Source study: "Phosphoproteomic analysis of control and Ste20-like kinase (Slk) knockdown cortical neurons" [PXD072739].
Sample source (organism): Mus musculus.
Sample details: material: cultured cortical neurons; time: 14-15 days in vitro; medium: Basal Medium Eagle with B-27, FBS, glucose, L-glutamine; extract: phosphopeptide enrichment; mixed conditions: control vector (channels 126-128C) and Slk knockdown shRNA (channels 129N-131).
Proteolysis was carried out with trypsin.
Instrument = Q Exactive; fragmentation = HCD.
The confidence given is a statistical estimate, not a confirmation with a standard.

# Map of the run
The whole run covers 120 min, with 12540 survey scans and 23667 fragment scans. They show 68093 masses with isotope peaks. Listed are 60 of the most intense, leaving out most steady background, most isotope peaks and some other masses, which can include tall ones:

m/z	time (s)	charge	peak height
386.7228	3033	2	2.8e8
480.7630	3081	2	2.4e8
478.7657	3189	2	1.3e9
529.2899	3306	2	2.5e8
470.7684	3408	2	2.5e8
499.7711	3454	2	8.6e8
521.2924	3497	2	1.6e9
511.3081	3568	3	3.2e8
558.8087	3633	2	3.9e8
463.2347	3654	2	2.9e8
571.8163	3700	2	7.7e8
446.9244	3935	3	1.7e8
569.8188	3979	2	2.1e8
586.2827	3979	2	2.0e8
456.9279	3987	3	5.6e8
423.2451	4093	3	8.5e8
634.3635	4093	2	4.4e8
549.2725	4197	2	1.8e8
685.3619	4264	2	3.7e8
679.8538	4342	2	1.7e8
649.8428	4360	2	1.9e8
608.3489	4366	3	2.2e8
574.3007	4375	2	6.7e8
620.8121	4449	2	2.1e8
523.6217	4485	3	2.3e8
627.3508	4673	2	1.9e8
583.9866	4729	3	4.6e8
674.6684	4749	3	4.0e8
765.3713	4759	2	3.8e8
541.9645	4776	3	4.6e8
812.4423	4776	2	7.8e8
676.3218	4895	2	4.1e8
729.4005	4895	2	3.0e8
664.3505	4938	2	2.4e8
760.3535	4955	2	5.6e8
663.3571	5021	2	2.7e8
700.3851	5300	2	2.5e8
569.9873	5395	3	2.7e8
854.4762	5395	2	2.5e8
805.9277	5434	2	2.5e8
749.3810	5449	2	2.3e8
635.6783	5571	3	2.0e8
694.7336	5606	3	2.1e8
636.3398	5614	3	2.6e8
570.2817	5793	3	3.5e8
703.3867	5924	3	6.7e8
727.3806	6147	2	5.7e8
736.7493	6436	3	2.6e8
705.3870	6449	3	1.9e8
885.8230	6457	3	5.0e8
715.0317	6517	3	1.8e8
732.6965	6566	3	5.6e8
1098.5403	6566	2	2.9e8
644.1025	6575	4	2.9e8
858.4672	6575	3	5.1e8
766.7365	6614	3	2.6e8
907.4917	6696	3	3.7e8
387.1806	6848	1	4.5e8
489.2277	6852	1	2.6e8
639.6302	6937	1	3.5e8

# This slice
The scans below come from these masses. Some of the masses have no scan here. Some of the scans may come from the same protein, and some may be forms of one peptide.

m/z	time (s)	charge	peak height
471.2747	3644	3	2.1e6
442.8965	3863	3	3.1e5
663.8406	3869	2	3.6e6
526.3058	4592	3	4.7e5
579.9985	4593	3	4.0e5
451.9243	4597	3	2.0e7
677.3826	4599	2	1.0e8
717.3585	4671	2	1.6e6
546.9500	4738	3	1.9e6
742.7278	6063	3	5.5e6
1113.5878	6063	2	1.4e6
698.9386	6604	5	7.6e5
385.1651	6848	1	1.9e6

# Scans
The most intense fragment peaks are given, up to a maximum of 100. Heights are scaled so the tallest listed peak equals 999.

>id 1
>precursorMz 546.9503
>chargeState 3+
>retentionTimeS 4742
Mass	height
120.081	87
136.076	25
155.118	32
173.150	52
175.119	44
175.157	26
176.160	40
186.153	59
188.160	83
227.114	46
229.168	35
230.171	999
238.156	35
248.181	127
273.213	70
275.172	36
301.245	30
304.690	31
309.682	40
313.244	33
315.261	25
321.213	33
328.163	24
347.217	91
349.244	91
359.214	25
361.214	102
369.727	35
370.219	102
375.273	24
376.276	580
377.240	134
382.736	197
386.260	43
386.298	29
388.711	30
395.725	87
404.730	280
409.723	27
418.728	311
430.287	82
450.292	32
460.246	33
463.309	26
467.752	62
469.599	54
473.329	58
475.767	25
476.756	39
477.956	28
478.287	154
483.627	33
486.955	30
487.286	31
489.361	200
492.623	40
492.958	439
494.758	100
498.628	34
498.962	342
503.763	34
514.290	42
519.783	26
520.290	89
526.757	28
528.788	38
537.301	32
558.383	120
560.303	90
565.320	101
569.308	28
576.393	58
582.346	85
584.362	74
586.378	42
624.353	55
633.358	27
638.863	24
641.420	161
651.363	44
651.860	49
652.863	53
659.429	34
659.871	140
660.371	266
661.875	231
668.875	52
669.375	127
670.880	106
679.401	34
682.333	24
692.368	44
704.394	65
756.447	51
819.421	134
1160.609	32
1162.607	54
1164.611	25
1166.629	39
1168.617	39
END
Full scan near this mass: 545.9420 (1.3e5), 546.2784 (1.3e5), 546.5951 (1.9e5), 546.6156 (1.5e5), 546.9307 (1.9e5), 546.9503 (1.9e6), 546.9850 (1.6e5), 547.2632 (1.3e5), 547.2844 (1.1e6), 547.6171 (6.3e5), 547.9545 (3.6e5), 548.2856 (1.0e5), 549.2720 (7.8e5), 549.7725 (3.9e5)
Likeliest peptide: [+229.1629]-FTSRDM[+15.9949]S[+79.9663]LK[+229.1629]
Confidence in the match: very strong, 99%
From: Active breakpoint cluster region-related protein (Abr, Q5SSL4)
Peak assignments: [(376.276, "y1"), (489.361, "y2"), (377.240, "b1"), (478.287, "b2"), (565.320, "b3"), (361.214, "b4^2+"), (418.728, "b5^2+"), (558.383, "y3-H3PO4"), (704.394, "b4-NH3"), (819.421, "b5-NH3"), (409.723, "b5-H2O^2+"), (526.757, "b7-H3PO4^2+"), (349.244, "a1"), (450.292, "a2"), (514.290, "prec-H3PO4^3+"), (120.081, "imm F"), (230.171, "intact tag")]

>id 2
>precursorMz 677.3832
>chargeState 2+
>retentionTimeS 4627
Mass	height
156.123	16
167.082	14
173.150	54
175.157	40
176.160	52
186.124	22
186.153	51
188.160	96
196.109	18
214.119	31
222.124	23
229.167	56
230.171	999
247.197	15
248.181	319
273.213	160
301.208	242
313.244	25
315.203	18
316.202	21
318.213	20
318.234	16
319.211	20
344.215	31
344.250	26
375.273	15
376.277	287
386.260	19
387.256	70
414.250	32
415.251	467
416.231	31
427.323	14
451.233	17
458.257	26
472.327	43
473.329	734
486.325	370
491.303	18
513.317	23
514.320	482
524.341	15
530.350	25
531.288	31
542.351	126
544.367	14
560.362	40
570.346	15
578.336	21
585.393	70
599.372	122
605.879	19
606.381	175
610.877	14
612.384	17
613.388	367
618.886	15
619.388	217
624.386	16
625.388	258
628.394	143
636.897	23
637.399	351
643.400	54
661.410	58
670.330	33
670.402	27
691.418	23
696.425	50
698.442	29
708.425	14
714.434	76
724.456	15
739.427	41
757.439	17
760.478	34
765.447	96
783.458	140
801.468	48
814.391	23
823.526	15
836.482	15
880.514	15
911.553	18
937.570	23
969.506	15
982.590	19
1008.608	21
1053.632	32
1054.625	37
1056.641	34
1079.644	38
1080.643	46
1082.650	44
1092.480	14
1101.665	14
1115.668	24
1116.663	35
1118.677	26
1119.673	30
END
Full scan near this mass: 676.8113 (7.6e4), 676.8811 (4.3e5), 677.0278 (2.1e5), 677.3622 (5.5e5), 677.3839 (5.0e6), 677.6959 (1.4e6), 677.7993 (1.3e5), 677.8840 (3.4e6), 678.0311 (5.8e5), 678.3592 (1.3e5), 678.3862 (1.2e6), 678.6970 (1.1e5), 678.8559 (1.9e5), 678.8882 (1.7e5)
Likeliest peptide: [+229.1629]-ANVVTS[+79.9663]PK[+229.1629]
Confidence in the match: strong, 95%
From: Isoform 4 of Calcium/calmodulin-dependent protein kinase type II subunit delta (Camk2d, Q6PHZ2-5) (or a close relative)
Peak assignments: [(376.277, "y1"), (473.329, "y2"), (301.208, "b1"), (415.251, "b2"), (514.320, "b3"), (613.388, "b4"), (714.434, "b5"), (542.351, "y3-H3PO4"), (643.400, "y4-H3PO4"), (696.425, "b5-H2O"), (783.458, "b6-H3PO4"), (880.514, "b7-H3PO4"), (273.213, "a1"), (387.256, "a2"), (486.325, "a3"), (585.393, "a4"), (628.394, "prec-H3PO4^2+"), (186.124, "NV-CO internal"), (214.119, "NV internal"), (230.171, "intact tag")]

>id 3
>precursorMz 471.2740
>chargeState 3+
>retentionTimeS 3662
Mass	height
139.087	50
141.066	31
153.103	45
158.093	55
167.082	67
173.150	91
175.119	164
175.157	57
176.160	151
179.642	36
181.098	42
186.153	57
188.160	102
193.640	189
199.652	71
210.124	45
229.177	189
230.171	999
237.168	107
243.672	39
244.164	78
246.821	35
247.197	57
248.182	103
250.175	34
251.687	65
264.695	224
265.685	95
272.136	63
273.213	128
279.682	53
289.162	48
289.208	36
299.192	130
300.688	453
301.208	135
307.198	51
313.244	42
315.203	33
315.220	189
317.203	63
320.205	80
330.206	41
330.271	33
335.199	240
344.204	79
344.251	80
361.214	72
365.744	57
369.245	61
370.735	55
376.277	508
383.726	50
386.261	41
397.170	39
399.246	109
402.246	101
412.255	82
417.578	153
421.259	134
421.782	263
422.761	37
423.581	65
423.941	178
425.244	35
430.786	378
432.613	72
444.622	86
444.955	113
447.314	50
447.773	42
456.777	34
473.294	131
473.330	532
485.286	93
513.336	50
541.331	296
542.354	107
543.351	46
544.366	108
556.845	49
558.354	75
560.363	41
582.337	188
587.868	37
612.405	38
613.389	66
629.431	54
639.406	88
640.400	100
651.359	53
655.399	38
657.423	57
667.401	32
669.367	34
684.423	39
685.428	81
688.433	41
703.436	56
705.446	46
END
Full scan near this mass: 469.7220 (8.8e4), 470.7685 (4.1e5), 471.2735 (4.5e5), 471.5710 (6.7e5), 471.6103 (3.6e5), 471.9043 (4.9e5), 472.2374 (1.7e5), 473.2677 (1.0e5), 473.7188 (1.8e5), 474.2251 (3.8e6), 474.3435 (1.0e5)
Likeliest peptide: [+229.1629]-RTAVT[+79.9663]TPK[+229.1629]
Confidence in the match: moderate, 70%
Other candidates: [+229.1629]-RTAVTT[+79.9663]PK[+229.1629] - very weak, 30%
The site of the modification is ambiguous.
From: Active breakpoint cluster region-related protein (Abr, Q5SSL4)
Peak assignments (best match): [(376.277, "y1"), (473.330, "y2"), (237.168, "y2^2+"), (193.640, "b1^2+"), (244.164, "b2^2+"), (558.354, "b3"), (279.682, "b3^2+"), (657.423, "b4"), (541.331, "b3-NH3"), (640.400, "b4-NH3"), (370.735, "b5-H3PO4^2+"), (421.259, "b6-H3PO4^2+"), (629.431, "a4"), (230.171, "intact tag")]

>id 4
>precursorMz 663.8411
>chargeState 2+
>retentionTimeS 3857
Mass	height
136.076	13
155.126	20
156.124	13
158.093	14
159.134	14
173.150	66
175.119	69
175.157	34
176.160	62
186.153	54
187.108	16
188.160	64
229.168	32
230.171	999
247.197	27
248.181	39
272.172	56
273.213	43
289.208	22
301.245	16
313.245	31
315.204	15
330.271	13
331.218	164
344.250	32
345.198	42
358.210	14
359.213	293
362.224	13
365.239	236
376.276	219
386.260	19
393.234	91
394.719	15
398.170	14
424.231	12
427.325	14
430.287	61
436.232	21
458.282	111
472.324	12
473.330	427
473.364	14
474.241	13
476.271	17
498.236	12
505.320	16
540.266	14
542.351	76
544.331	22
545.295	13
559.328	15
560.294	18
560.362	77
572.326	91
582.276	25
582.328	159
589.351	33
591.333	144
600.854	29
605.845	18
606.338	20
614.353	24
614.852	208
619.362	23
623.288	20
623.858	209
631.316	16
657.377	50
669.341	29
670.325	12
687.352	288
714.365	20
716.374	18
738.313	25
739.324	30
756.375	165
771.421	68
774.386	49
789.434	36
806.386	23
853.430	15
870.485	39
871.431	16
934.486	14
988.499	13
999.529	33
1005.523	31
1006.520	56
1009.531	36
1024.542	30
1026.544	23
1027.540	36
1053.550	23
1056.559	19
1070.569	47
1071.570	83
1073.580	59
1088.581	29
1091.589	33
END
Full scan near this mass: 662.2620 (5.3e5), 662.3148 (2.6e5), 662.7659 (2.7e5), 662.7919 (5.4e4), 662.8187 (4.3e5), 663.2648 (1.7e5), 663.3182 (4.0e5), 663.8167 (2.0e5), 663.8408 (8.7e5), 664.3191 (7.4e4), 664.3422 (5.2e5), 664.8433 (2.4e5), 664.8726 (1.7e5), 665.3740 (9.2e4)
Likeliest peptide: [+229.1629]-EVNDS[+79.9663]PK[+229.1629]
Confidence in the match: very strong, 99%
From: Zinc finger protein 532 (Znf532, Q6NXK2)
Peak assignments: [(376.276, "y1"), (473.330, "y2"), (359.213, "b1"), (458.282, "b2"), (572.326, "b3"), (687.352, "b4"), (542.351, "y3-H3PO4"), (657.377, "y4-H3PO4"), (771.421, "y5-H3PO4"), (870.485, "y6-H3PO4"), (669.341, "b4-H2O"), (670.325, "b4-NH3"), (756.375, "b5-H3PO4"), (853.430, "b6-H3PO4"), (331.218, "a1"), (430.287, "a2"), (544.331, "a3"), (614.852, "prec-H3PO4^2+"), (230.171, "intact tag")]

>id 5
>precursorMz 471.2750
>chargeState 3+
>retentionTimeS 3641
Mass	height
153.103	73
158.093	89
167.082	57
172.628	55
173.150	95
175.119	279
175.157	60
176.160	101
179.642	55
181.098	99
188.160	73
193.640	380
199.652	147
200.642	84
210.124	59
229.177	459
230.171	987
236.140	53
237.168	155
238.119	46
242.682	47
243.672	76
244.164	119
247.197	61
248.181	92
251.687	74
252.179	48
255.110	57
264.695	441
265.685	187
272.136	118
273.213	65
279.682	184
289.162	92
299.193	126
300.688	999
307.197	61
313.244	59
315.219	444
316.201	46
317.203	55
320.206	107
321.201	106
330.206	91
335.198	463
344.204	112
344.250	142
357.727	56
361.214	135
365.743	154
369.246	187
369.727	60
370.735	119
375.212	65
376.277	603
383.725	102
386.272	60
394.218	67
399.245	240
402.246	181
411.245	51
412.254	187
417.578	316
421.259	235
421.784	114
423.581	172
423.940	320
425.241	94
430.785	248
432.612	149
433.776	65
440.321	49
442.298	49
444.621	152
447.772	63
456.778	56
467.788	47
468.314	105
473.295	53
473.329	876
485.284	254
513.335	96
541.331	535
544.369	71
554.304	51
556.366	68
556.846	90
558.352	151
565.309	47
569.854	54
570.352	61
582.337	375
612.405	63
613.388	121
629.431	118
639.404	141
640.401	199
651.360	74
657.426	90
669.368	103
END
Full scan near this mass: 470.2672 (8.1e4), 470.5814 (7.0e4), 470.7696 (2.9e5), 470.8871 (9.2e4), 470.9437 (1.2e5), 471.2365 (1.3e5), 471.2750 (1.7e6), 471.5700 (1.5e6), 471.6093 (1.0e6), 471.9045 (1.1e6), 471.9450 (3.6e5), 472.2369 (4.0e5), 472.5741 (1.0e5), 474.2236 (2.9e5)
Likeliest peptide: [+229.1629]-RTAVT[+79.9663]TPK[+229.1629]
Confidence in the match: weak, 55%
Other candidates: [+229.1629]-RTAVTT[+79.9663]PK[+229.1629] - weak, 40%
The site of the modification is ambiguous.
From: Active breakpoint cluster region-related protein (Abr, Q5SSL4)
Peak assignments (best match): [(376.277, "y1"), (473.329, "y2"), (237.168, "y2^2+"), (386.272, "b1"), (193.640, "b1^2+"), (244.164, "b2^2+"), (558.352, "b3"), (279.682, "b3^2+"), (657.426, "b4"), (556.366, "y3-H2O"), (541.331, "b3-NH3"), (640.401, "b4-NH3"), (370.735, "b5-H3PO4^2+"), (421.259, "b6-H3PO4^2+"), (629.431, "a4"), (230.171, "intact tag")]

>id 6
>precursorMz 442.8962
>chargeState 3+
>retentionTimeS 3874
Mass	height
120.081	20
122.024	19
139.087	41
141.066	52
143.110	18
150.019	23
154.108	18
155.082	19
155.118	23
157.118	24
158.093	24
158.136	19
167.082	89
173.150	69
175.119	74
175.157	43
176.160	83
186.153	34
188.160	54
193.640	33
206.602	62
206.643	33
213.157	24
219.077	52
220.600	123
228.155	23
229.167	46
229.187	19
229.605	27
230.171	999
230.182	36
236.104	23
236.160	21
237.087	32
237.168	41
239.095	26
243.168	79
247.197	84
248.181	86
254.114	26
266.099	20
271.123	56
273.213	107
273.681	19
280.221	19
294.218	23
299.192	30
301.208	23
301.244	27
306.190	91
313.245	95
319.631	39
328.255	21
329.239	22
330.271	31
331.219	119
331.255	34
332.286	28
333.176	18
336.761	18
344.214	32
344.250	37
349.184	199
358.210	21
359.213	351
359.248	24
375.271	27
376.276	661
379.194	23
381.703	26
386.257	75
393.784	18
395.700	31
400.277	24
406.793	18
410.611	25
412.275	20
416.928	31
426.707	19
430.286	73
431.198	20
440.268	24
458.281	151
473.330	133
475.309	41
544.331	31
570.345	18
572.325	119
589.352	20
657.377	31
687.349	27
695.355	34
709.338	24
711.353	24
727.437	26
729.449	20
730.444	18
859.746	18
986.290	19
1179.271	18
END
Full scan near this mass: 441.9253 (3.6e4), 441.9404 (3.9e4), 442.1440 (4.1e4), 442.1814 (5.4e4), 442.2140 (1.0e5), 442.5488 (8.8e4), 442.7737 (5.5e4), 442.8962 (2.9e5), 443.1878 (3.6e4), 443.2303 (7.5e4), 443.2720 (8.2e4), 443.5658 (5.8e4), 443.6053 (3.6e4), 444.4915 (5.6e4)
The same neutral mass as scan 4, in a different charge state and at about the same time. Shared peaks include scan 4's b1, b2, b3, b4, y1 and y2.
Likeliest peptide: [+229.1629]-EVNDS[+79.9663]PK[+229.1629]
Confidence in the match: very strong, 99%
From: Zinc finger protein 532 (Znf532, Q6NXK2)
Peak assignments: [(376.276, "y1"), (473.330, "y2"), (237.168, "y2^2+"), (359.213, "b1"), (458.281, "b2"), (572.325, "b3"), (687.349, "b4"), (359.248, "y1-NH3"), (657.377, "y4-H3PO4"), (440.268, "b2-H2O"), (331.219, "a1"), (430.286, "a2"), (544.331, "a3"), (230.171, "intact tag")]

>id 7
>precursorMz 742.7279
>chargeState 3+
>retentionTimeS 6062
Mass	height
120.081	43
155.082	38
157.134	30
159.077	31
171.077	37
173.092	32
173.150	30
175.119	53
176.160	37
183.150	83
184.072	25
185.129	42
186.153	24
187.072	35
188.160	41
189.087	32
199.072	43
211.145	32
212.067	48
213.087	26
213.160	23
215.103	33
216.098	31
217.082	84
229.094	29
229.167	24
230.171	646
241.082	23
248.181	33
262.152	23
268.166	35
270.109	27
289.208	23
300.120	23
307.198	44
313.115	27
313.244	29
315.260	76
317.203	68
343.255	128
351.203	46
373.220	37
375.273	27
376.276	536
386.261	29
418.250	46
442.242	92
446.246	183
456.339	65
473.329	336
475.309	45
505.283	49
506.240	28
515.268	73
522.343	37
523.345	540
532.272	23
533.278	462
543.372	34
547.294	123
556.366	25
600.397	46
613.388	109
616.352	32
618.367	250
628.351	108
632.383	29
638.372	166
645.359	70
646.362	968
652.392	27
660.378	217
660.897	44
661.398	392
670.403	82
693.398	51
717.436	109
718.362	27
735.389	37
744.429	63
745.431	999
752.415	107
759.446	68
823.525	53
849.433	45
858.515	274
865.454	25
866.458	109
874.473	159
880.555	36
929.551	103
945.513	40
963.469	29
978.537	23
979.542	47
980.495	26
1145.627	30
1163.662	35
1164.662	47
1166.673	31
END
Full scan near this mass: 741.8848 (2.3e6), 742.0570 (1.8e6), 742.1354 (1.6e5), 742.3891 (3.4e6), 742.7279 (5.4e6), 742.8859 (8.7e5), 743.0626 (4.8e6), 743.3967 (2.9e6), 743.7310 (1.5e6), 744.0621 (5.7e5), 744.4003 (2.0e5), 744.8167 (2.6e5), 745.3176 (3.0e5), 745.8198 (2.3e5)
Likeliest peptide: [+229.1629]-SESLVLATDTNNNDFK[+229.1629]
Confidence in the match: very strong, 99%
From: Junctional cadherin 5-associated protein (Jcad, Q5DTX6)
Peak assignments: [(376.276, "y1"), (523.345, "y2"), (638.372, "y3"), (752.415, "y4"), (866.458, "y5"), (980.495, "y6"), (317.203, "b1"), (446.246, "b2"), (533.278, "b3"), (646.362, "b4"), (745.431, "b5"), (858.515, "b6"), (929.551, "b7"), (1145.627, "b9"), (735.389, "y4-NH3"), (849.433, "y5-NH3"), (963.469, "y6-NH3"), (532.272, "y7-H2O^2+"), (515.268, "b3-H2O"), (628.351, "b4-H2O"), (289.208, "a1"), (418.250, "a2"), (505.283, "a3"), (618.367, "a4"), (717.436, "a5"), (155.082, "AT-H2O internal"), (157.134, "LA-CO internal"), (173.092, "AT internal"), (185.129, "LA internal"), (189.087, "ES-CO internal"), (199.072, "ES-H2O internal"), (213.160, "LV internal"), (216.098, "TN internal"), (217.082, "ES internal"), (229.094, "NN internal"), (120.081, "imm F"), (230.171, "intact tag")]

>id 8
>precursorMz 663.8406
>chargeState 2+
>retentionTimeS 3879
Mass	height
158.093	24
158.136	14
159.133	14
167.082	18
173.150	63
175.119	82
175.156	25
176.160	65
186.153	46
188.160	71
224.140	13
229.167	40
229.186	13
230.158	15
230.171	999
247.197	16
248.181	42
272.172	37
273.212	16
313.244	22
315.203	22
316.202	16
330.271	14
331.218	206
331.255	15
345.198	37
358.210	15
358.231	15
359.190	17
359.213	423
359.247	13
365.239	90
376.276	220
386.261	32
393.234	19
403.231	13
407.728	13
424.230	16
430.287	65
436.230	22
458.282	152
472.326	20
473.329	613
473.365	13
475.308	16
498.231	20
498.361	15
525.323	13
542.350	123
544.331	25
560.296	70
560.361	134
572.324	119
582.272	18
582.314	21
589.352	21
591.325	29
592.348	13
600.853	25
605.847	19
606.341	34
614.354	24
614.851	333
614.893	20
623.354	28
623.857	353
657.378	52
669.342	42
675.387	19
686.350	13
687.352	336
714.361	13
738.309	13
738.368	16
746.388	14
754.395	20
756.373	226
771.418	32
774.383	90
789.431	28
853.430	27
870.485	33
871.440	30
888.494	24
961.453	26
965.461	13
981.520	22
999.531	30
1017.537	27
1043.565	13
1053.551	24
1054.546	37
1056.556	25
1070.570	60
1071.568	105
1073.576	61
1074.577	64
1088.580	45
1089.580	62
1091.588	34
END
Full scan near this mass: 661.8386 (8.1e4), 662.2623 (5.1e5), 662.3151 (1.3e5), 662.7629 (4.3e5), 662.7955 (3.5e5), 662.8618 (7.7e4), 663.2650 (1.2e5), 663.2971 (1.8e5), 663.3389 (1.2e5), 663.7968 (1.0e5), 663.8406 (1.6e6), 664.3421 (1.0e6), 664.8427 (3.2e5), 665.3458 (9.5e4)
Same neutral mass as scan 6, in a different charge state and at about the same time. The peaks in common include that scan's b1, b2, b3, b4, y1 and y2.
Likeliest peptide: [+229.1629]-EVNDS[+79.9663]PK[+229.1629]
Confidence in the match: very strong, 99%
From: Zinc finger protein 532 (Znf532, Q6NXK2)
Peak assignments: [(376.276, "y1"), (473.329, "y2"), (359.213, "b1"), (458.282, "b2"), (572.324, "b3"), (687.352, "b4"), (359.247, "y1-NH3"), (542.350, "y3-H3PO4"), (657.378, "y4-H3PO4"), (771.418, "y5-H3PO4"), (870.485, "y6-H3PO4"), (669.342, "b4-H2O"), (756.373, "b5-H3PO4"), (853.430, "b6-H3PO4"), (331.218, "a1"), (430.287, "a2"), (544.331, "a3"), (614.851, "prec-H3PO4^2+"), (230.171, "intact tag")]

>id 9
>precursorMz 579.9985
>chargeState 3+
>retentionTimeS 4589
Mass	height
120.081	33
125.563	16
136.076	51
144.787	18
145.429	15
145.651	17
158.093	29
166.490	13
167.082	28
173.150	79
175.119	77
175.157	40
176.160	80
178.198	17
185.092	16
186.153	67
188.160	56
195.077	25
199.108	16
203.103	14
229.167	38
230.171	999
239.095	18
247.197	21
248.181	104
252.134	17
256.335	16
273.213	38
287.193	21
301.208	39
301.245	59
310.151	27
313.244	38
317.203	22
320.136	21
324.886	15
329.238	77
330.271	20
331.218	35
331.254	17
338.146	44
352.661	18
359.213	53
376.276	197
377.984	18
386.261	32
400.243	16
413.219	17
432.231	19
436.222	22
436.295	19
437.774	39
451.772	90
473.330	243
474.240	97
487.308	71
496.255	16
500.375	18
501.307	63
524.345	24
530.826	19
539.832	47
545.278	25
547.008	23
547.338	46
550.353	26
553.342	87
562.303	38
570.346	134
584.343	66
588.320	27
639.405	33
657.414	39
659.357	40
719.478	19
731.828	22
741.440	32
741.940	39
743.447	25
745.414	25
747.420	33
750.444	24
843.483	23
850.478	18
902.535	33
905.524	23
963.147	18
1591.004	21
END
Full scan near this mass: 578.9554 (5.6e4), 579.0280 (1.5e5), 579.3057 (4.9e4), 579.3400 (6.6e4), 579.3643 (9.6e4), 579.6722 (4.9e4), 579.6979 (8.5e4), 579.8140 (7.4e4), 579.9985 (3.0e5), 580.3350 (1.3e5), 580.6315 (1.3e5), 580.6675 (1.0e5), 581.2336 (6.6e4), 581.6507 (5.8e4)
Likeliest peptide: [+229.1629]-EDAK[+229.1629]VPS[+79.9663]PK[+229.1629]
Confidence in the match: very strong, 99%
From: Zinc finger protein 532 (Znf532, Q6NXK2)
Peak assignments: [(376.276, "y1"), (473.330, "y2"), (359.213, "b1"), (474.240, "b2"), (545.278, "b3"), (902.535, "b4"), (451.772, "b4^2+"), (501.307, "b5^2+"), (639.405, "y4-H3PO4"), (584.343, "b7-H3PO4^2+"), (331.218, "a1"), (547.338, "prec-H3PO4^3+"), (230.171, "intact tag")]

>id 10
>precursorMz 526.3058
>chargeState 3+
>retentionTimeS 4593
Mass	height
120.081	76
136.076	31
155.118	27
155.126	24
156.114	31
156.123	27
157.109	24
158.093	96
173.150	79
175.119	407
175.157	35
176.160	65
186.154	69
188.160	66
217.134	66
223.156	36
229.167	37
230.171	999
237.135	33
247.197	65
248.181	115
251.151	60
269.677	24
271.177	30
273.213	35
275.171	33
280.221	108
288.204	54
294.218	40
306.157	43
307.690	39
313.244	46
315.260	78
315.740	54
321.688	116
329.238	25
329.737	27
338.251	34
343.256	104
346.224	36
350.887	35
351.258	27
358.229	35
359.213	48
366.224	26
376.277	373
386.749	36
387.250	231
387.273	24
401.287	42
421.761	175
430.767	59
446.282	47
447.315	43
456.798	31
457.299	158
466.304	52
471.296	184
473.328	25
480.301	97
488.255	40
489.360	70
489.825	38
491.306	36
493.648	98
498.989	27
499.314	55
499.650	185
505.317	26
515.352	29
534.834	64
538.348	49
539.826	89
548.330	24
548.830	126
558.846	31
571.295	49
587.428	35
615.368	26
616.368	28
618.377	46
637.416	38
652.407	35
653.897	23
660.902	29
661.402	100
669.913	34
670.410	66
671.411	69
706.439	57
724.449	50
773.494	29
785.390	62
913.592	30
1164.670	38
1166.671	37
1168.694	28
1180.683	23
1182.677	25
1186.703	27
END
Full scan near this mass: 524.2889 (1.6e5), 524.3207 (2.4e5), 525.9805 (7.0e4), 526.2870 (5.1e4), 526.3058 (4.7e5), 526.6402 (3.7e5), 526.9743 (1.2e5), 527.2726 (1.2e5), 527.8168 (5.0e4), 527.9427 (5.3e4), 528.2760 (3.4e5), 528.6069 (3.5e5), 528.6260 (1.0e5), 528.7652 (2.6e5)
Likeliest peptide: [+229.1629]-K[+229.1629]ADS[+79.9663]VHLIR
Confidence in the match: very strong, 99%
From: Junctional cadherin 5-associated protein (Jcad, Q5DTX6)
Peak assignments: [(175.119, "y1"), (288.204, "y2"), (401.287, "y3"), (538.348, "y4"), (269.677, "y4^2+"), (637.416, "y5"), (587.428, "b1"), (294.218, "b1^2+"), (329.737, "b2^2+"), (773.494, "b3"), (387.250, "b3^2+"), (157.109, "y1-H2O"), (158.093, "y1-NH3"), (271.177, "y2-NH3"), (706.439, "y6-H3PO4"), (421.761, "b4-H3PO4^2+"), (471.296, "b5-H3PO4^2+"), (539.826, "b6-H3PO4^2+"), (493.648, "prec-H3PO4^3+"), (230.171, "intact tag")]

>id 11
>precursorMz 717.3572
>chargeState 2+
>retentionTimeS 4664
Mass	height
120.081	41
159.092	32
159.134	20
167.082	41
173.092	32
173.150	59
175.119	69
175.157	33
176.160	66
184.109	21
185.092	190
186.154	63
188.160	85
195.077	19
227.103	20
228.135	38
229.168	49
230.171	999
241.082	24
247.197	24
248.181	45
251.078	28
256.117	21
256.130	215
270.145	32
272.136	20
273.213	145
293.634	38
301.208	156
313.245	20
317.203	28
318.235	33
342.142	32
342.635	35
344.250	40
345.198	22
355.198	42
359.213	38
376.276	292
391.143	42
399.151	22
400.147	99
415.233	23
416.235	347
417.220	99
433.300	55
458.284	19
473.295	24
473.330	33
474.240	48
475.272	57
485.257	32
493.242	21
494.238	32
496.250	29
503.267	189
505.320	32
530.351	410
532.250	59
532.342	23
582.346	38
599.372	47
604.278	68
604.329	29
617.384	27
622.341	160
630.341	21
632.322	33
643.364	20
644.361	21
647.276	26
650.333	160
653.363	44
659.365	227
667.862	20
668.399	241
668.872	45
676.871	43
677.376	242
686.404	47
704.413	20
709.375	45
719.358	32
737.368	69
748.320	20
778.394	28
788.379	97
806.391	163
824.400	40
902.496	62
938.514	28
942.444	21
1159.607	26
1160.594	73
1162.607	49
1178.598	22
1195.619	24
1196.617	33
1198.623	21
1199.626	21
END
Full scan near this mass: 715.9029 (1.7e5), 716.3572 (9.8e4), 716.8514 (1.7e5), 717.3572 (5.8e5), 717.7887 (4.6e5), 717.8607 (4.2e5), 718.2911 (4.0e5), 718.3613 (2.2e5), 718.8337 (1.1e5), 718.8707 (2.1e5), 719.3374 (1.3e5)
Likeliest peptide: [+229.1629]-ADSFSS[+79.9663]PGK[+229.1629]
Confidence in the match: strong, 95%
From: MKIAA4127 protein (Bltp3a, Q570Z6)
Peak assignments: [(376.276, "y1"), (433.300, "y2"), (530.351, "y3"), (301.208, "b1"), (416.235, "b2"), (503.267, "b3"), (650.333, "b4"), (737.368, "b5"), (599.372, "y4-H3PO4"), (686.404, "y5-H3PO4"), (485.257, "b3-H2O"), (632.322, "b4-H2O"), (719.358, "b5-H2O"), (806.391, "b6-H3PO4"), (273.213, "a1"), (475.272, "a3"), (622.341, "a4"), (709.375, "a5"), (120.081, "imm F"), (230.171, "intact tag")]

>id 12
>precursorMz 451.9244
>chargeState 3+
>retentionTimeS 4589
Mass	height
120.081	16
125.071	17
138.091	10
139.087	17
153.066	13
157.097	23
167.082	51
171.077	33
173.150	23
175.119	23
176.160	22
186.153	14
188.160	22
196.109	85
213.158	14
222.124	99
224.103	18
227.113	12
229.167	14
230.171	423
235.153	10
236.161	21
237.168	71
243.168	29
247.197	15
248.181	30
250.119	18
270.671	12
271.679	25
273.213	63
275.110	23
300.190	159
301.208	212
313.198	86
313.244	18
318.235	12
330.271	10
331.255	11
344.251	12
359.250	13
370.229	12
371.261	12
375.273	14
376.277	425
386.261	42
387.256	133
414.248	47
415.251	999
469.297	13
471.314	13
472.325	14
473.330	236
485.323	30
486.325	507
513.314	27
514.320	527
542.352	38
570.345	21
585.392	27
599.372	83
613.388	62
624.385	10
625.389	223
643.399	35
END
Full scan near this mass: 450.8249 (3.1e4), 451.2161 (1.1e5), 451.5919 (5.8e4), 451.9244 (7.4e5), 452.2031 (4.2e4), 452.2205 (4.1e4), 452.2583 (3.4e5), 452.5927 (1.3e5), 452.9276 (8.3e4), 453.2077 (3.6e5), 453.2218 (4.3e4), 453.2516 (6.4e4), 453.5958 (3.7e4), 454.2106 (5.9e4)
Same neutral mass as scan 2, in a different charge state. Recurring here: scan 2's b1, b2, b3, b4, y1 and y2.
Likeliest peptide: [+229.1629]-ANVVTS[+79.9663]PK[+229.1629]
Confidence in the match: strong, 90%
Other candidates: [+229.1629]-ANVVT[+79.9663]SPK[+229.1629] - very weak, 5%
The site of the modification is ambiguous.
From: Isoform 4 of Calcium/calmodulin-dependent protein kinase type II subunit delta (Camk2d, Q6PHZ2-5) (or a close relative)
Peak assignments (best match): [(376.277, "y1"), (473.330, "y2"), (237.168, "y2^2+"), (301.208, "b1"), (415.251, "b2"), (514.320, "b3"), (613.388, "b4"), (359.250, "y1-NH3"), (542.352, "y3-H3PO4"), (271.679, "y3-H3PO4^2+"), (643.399, "y4-H3PO4"), (273.213, "a1"), (387.256, "a2"), (486.325, "a3"), (585.392, "a4"), (300.190, "VVT internal"), (230.171, "intact tag")]

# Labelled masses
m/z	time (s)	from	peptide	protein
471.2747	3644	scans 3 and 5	[+229.1629]-RTAVT[+79.9663]TPK[+229.1629] (site uncertain)	Abr
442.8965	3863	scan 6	[+229.1629]-EVNDS[+79.9663]PK[+229.1629]	Znf532
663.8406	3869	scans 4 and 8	[+229.1629]-EVNDS[+79.9663]PK[+229.1629]	Znf532
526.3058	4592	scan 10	[+229.1629]-K[+229.1629]ADS[+79.9663]VHLIR	Jcad
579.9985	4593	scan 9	[+229.1629]-EDAK[+229.1629]VPS[+79.9663]PK[+229.1629]	Znf532
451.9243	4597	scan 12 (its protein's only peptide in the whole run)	[+229.1629]-ANVVTS[+79.9663]PK[+229.1629] (site uncertain)	Camk2d (or a close relative) (rests on one peptide)
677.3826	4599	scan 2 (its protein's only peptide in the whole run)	[+229.1629]-ANVVTS[+79.9663]PK[+229.1629]	Camk2d (or a close relative) (rests on one peptide)
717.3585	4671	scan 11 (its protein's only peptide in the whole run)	[+229.1629]-ADSFSS[+79.9663]PGK[+229.1629]	Bltp3a (rests on one peptide)
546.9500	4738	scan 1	[+229.1629]-FTSRDM[+15.9949]S[+79.9663]LK[+229.1629]	Abr
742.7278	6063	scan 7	[+229.1629]-SESLVLATDTNNNDFK[+229.1629]	Jcad
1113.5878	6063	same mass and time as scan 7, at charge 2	[+229.1629]-SESLVLATDTNNNDFK[+229.1629]	Jcad
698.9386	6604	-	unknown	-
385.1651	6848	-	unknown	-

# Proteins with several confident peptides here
- Scans 1, 3 and 5: 2 peptides of Active breakpoint cluster region-related protein (Abr, Q5SSL4). These scans cover residues 289-296 and 626-634 of its 859 residues.
- Scans 4, 6, 8 and 9: 2 peptides of Zinc finger protein 532 (Znf532, Q6NXK2). These scans cover residues 302-308 and 869-877 of its 1036 residues.
- Scans 7 and 10: 2 peptides of Junctional cadherin 5-associated protein (Jcad, Q5DTX6). These scans cover residues 589-604 and 1220-1228 of its 1320 residues.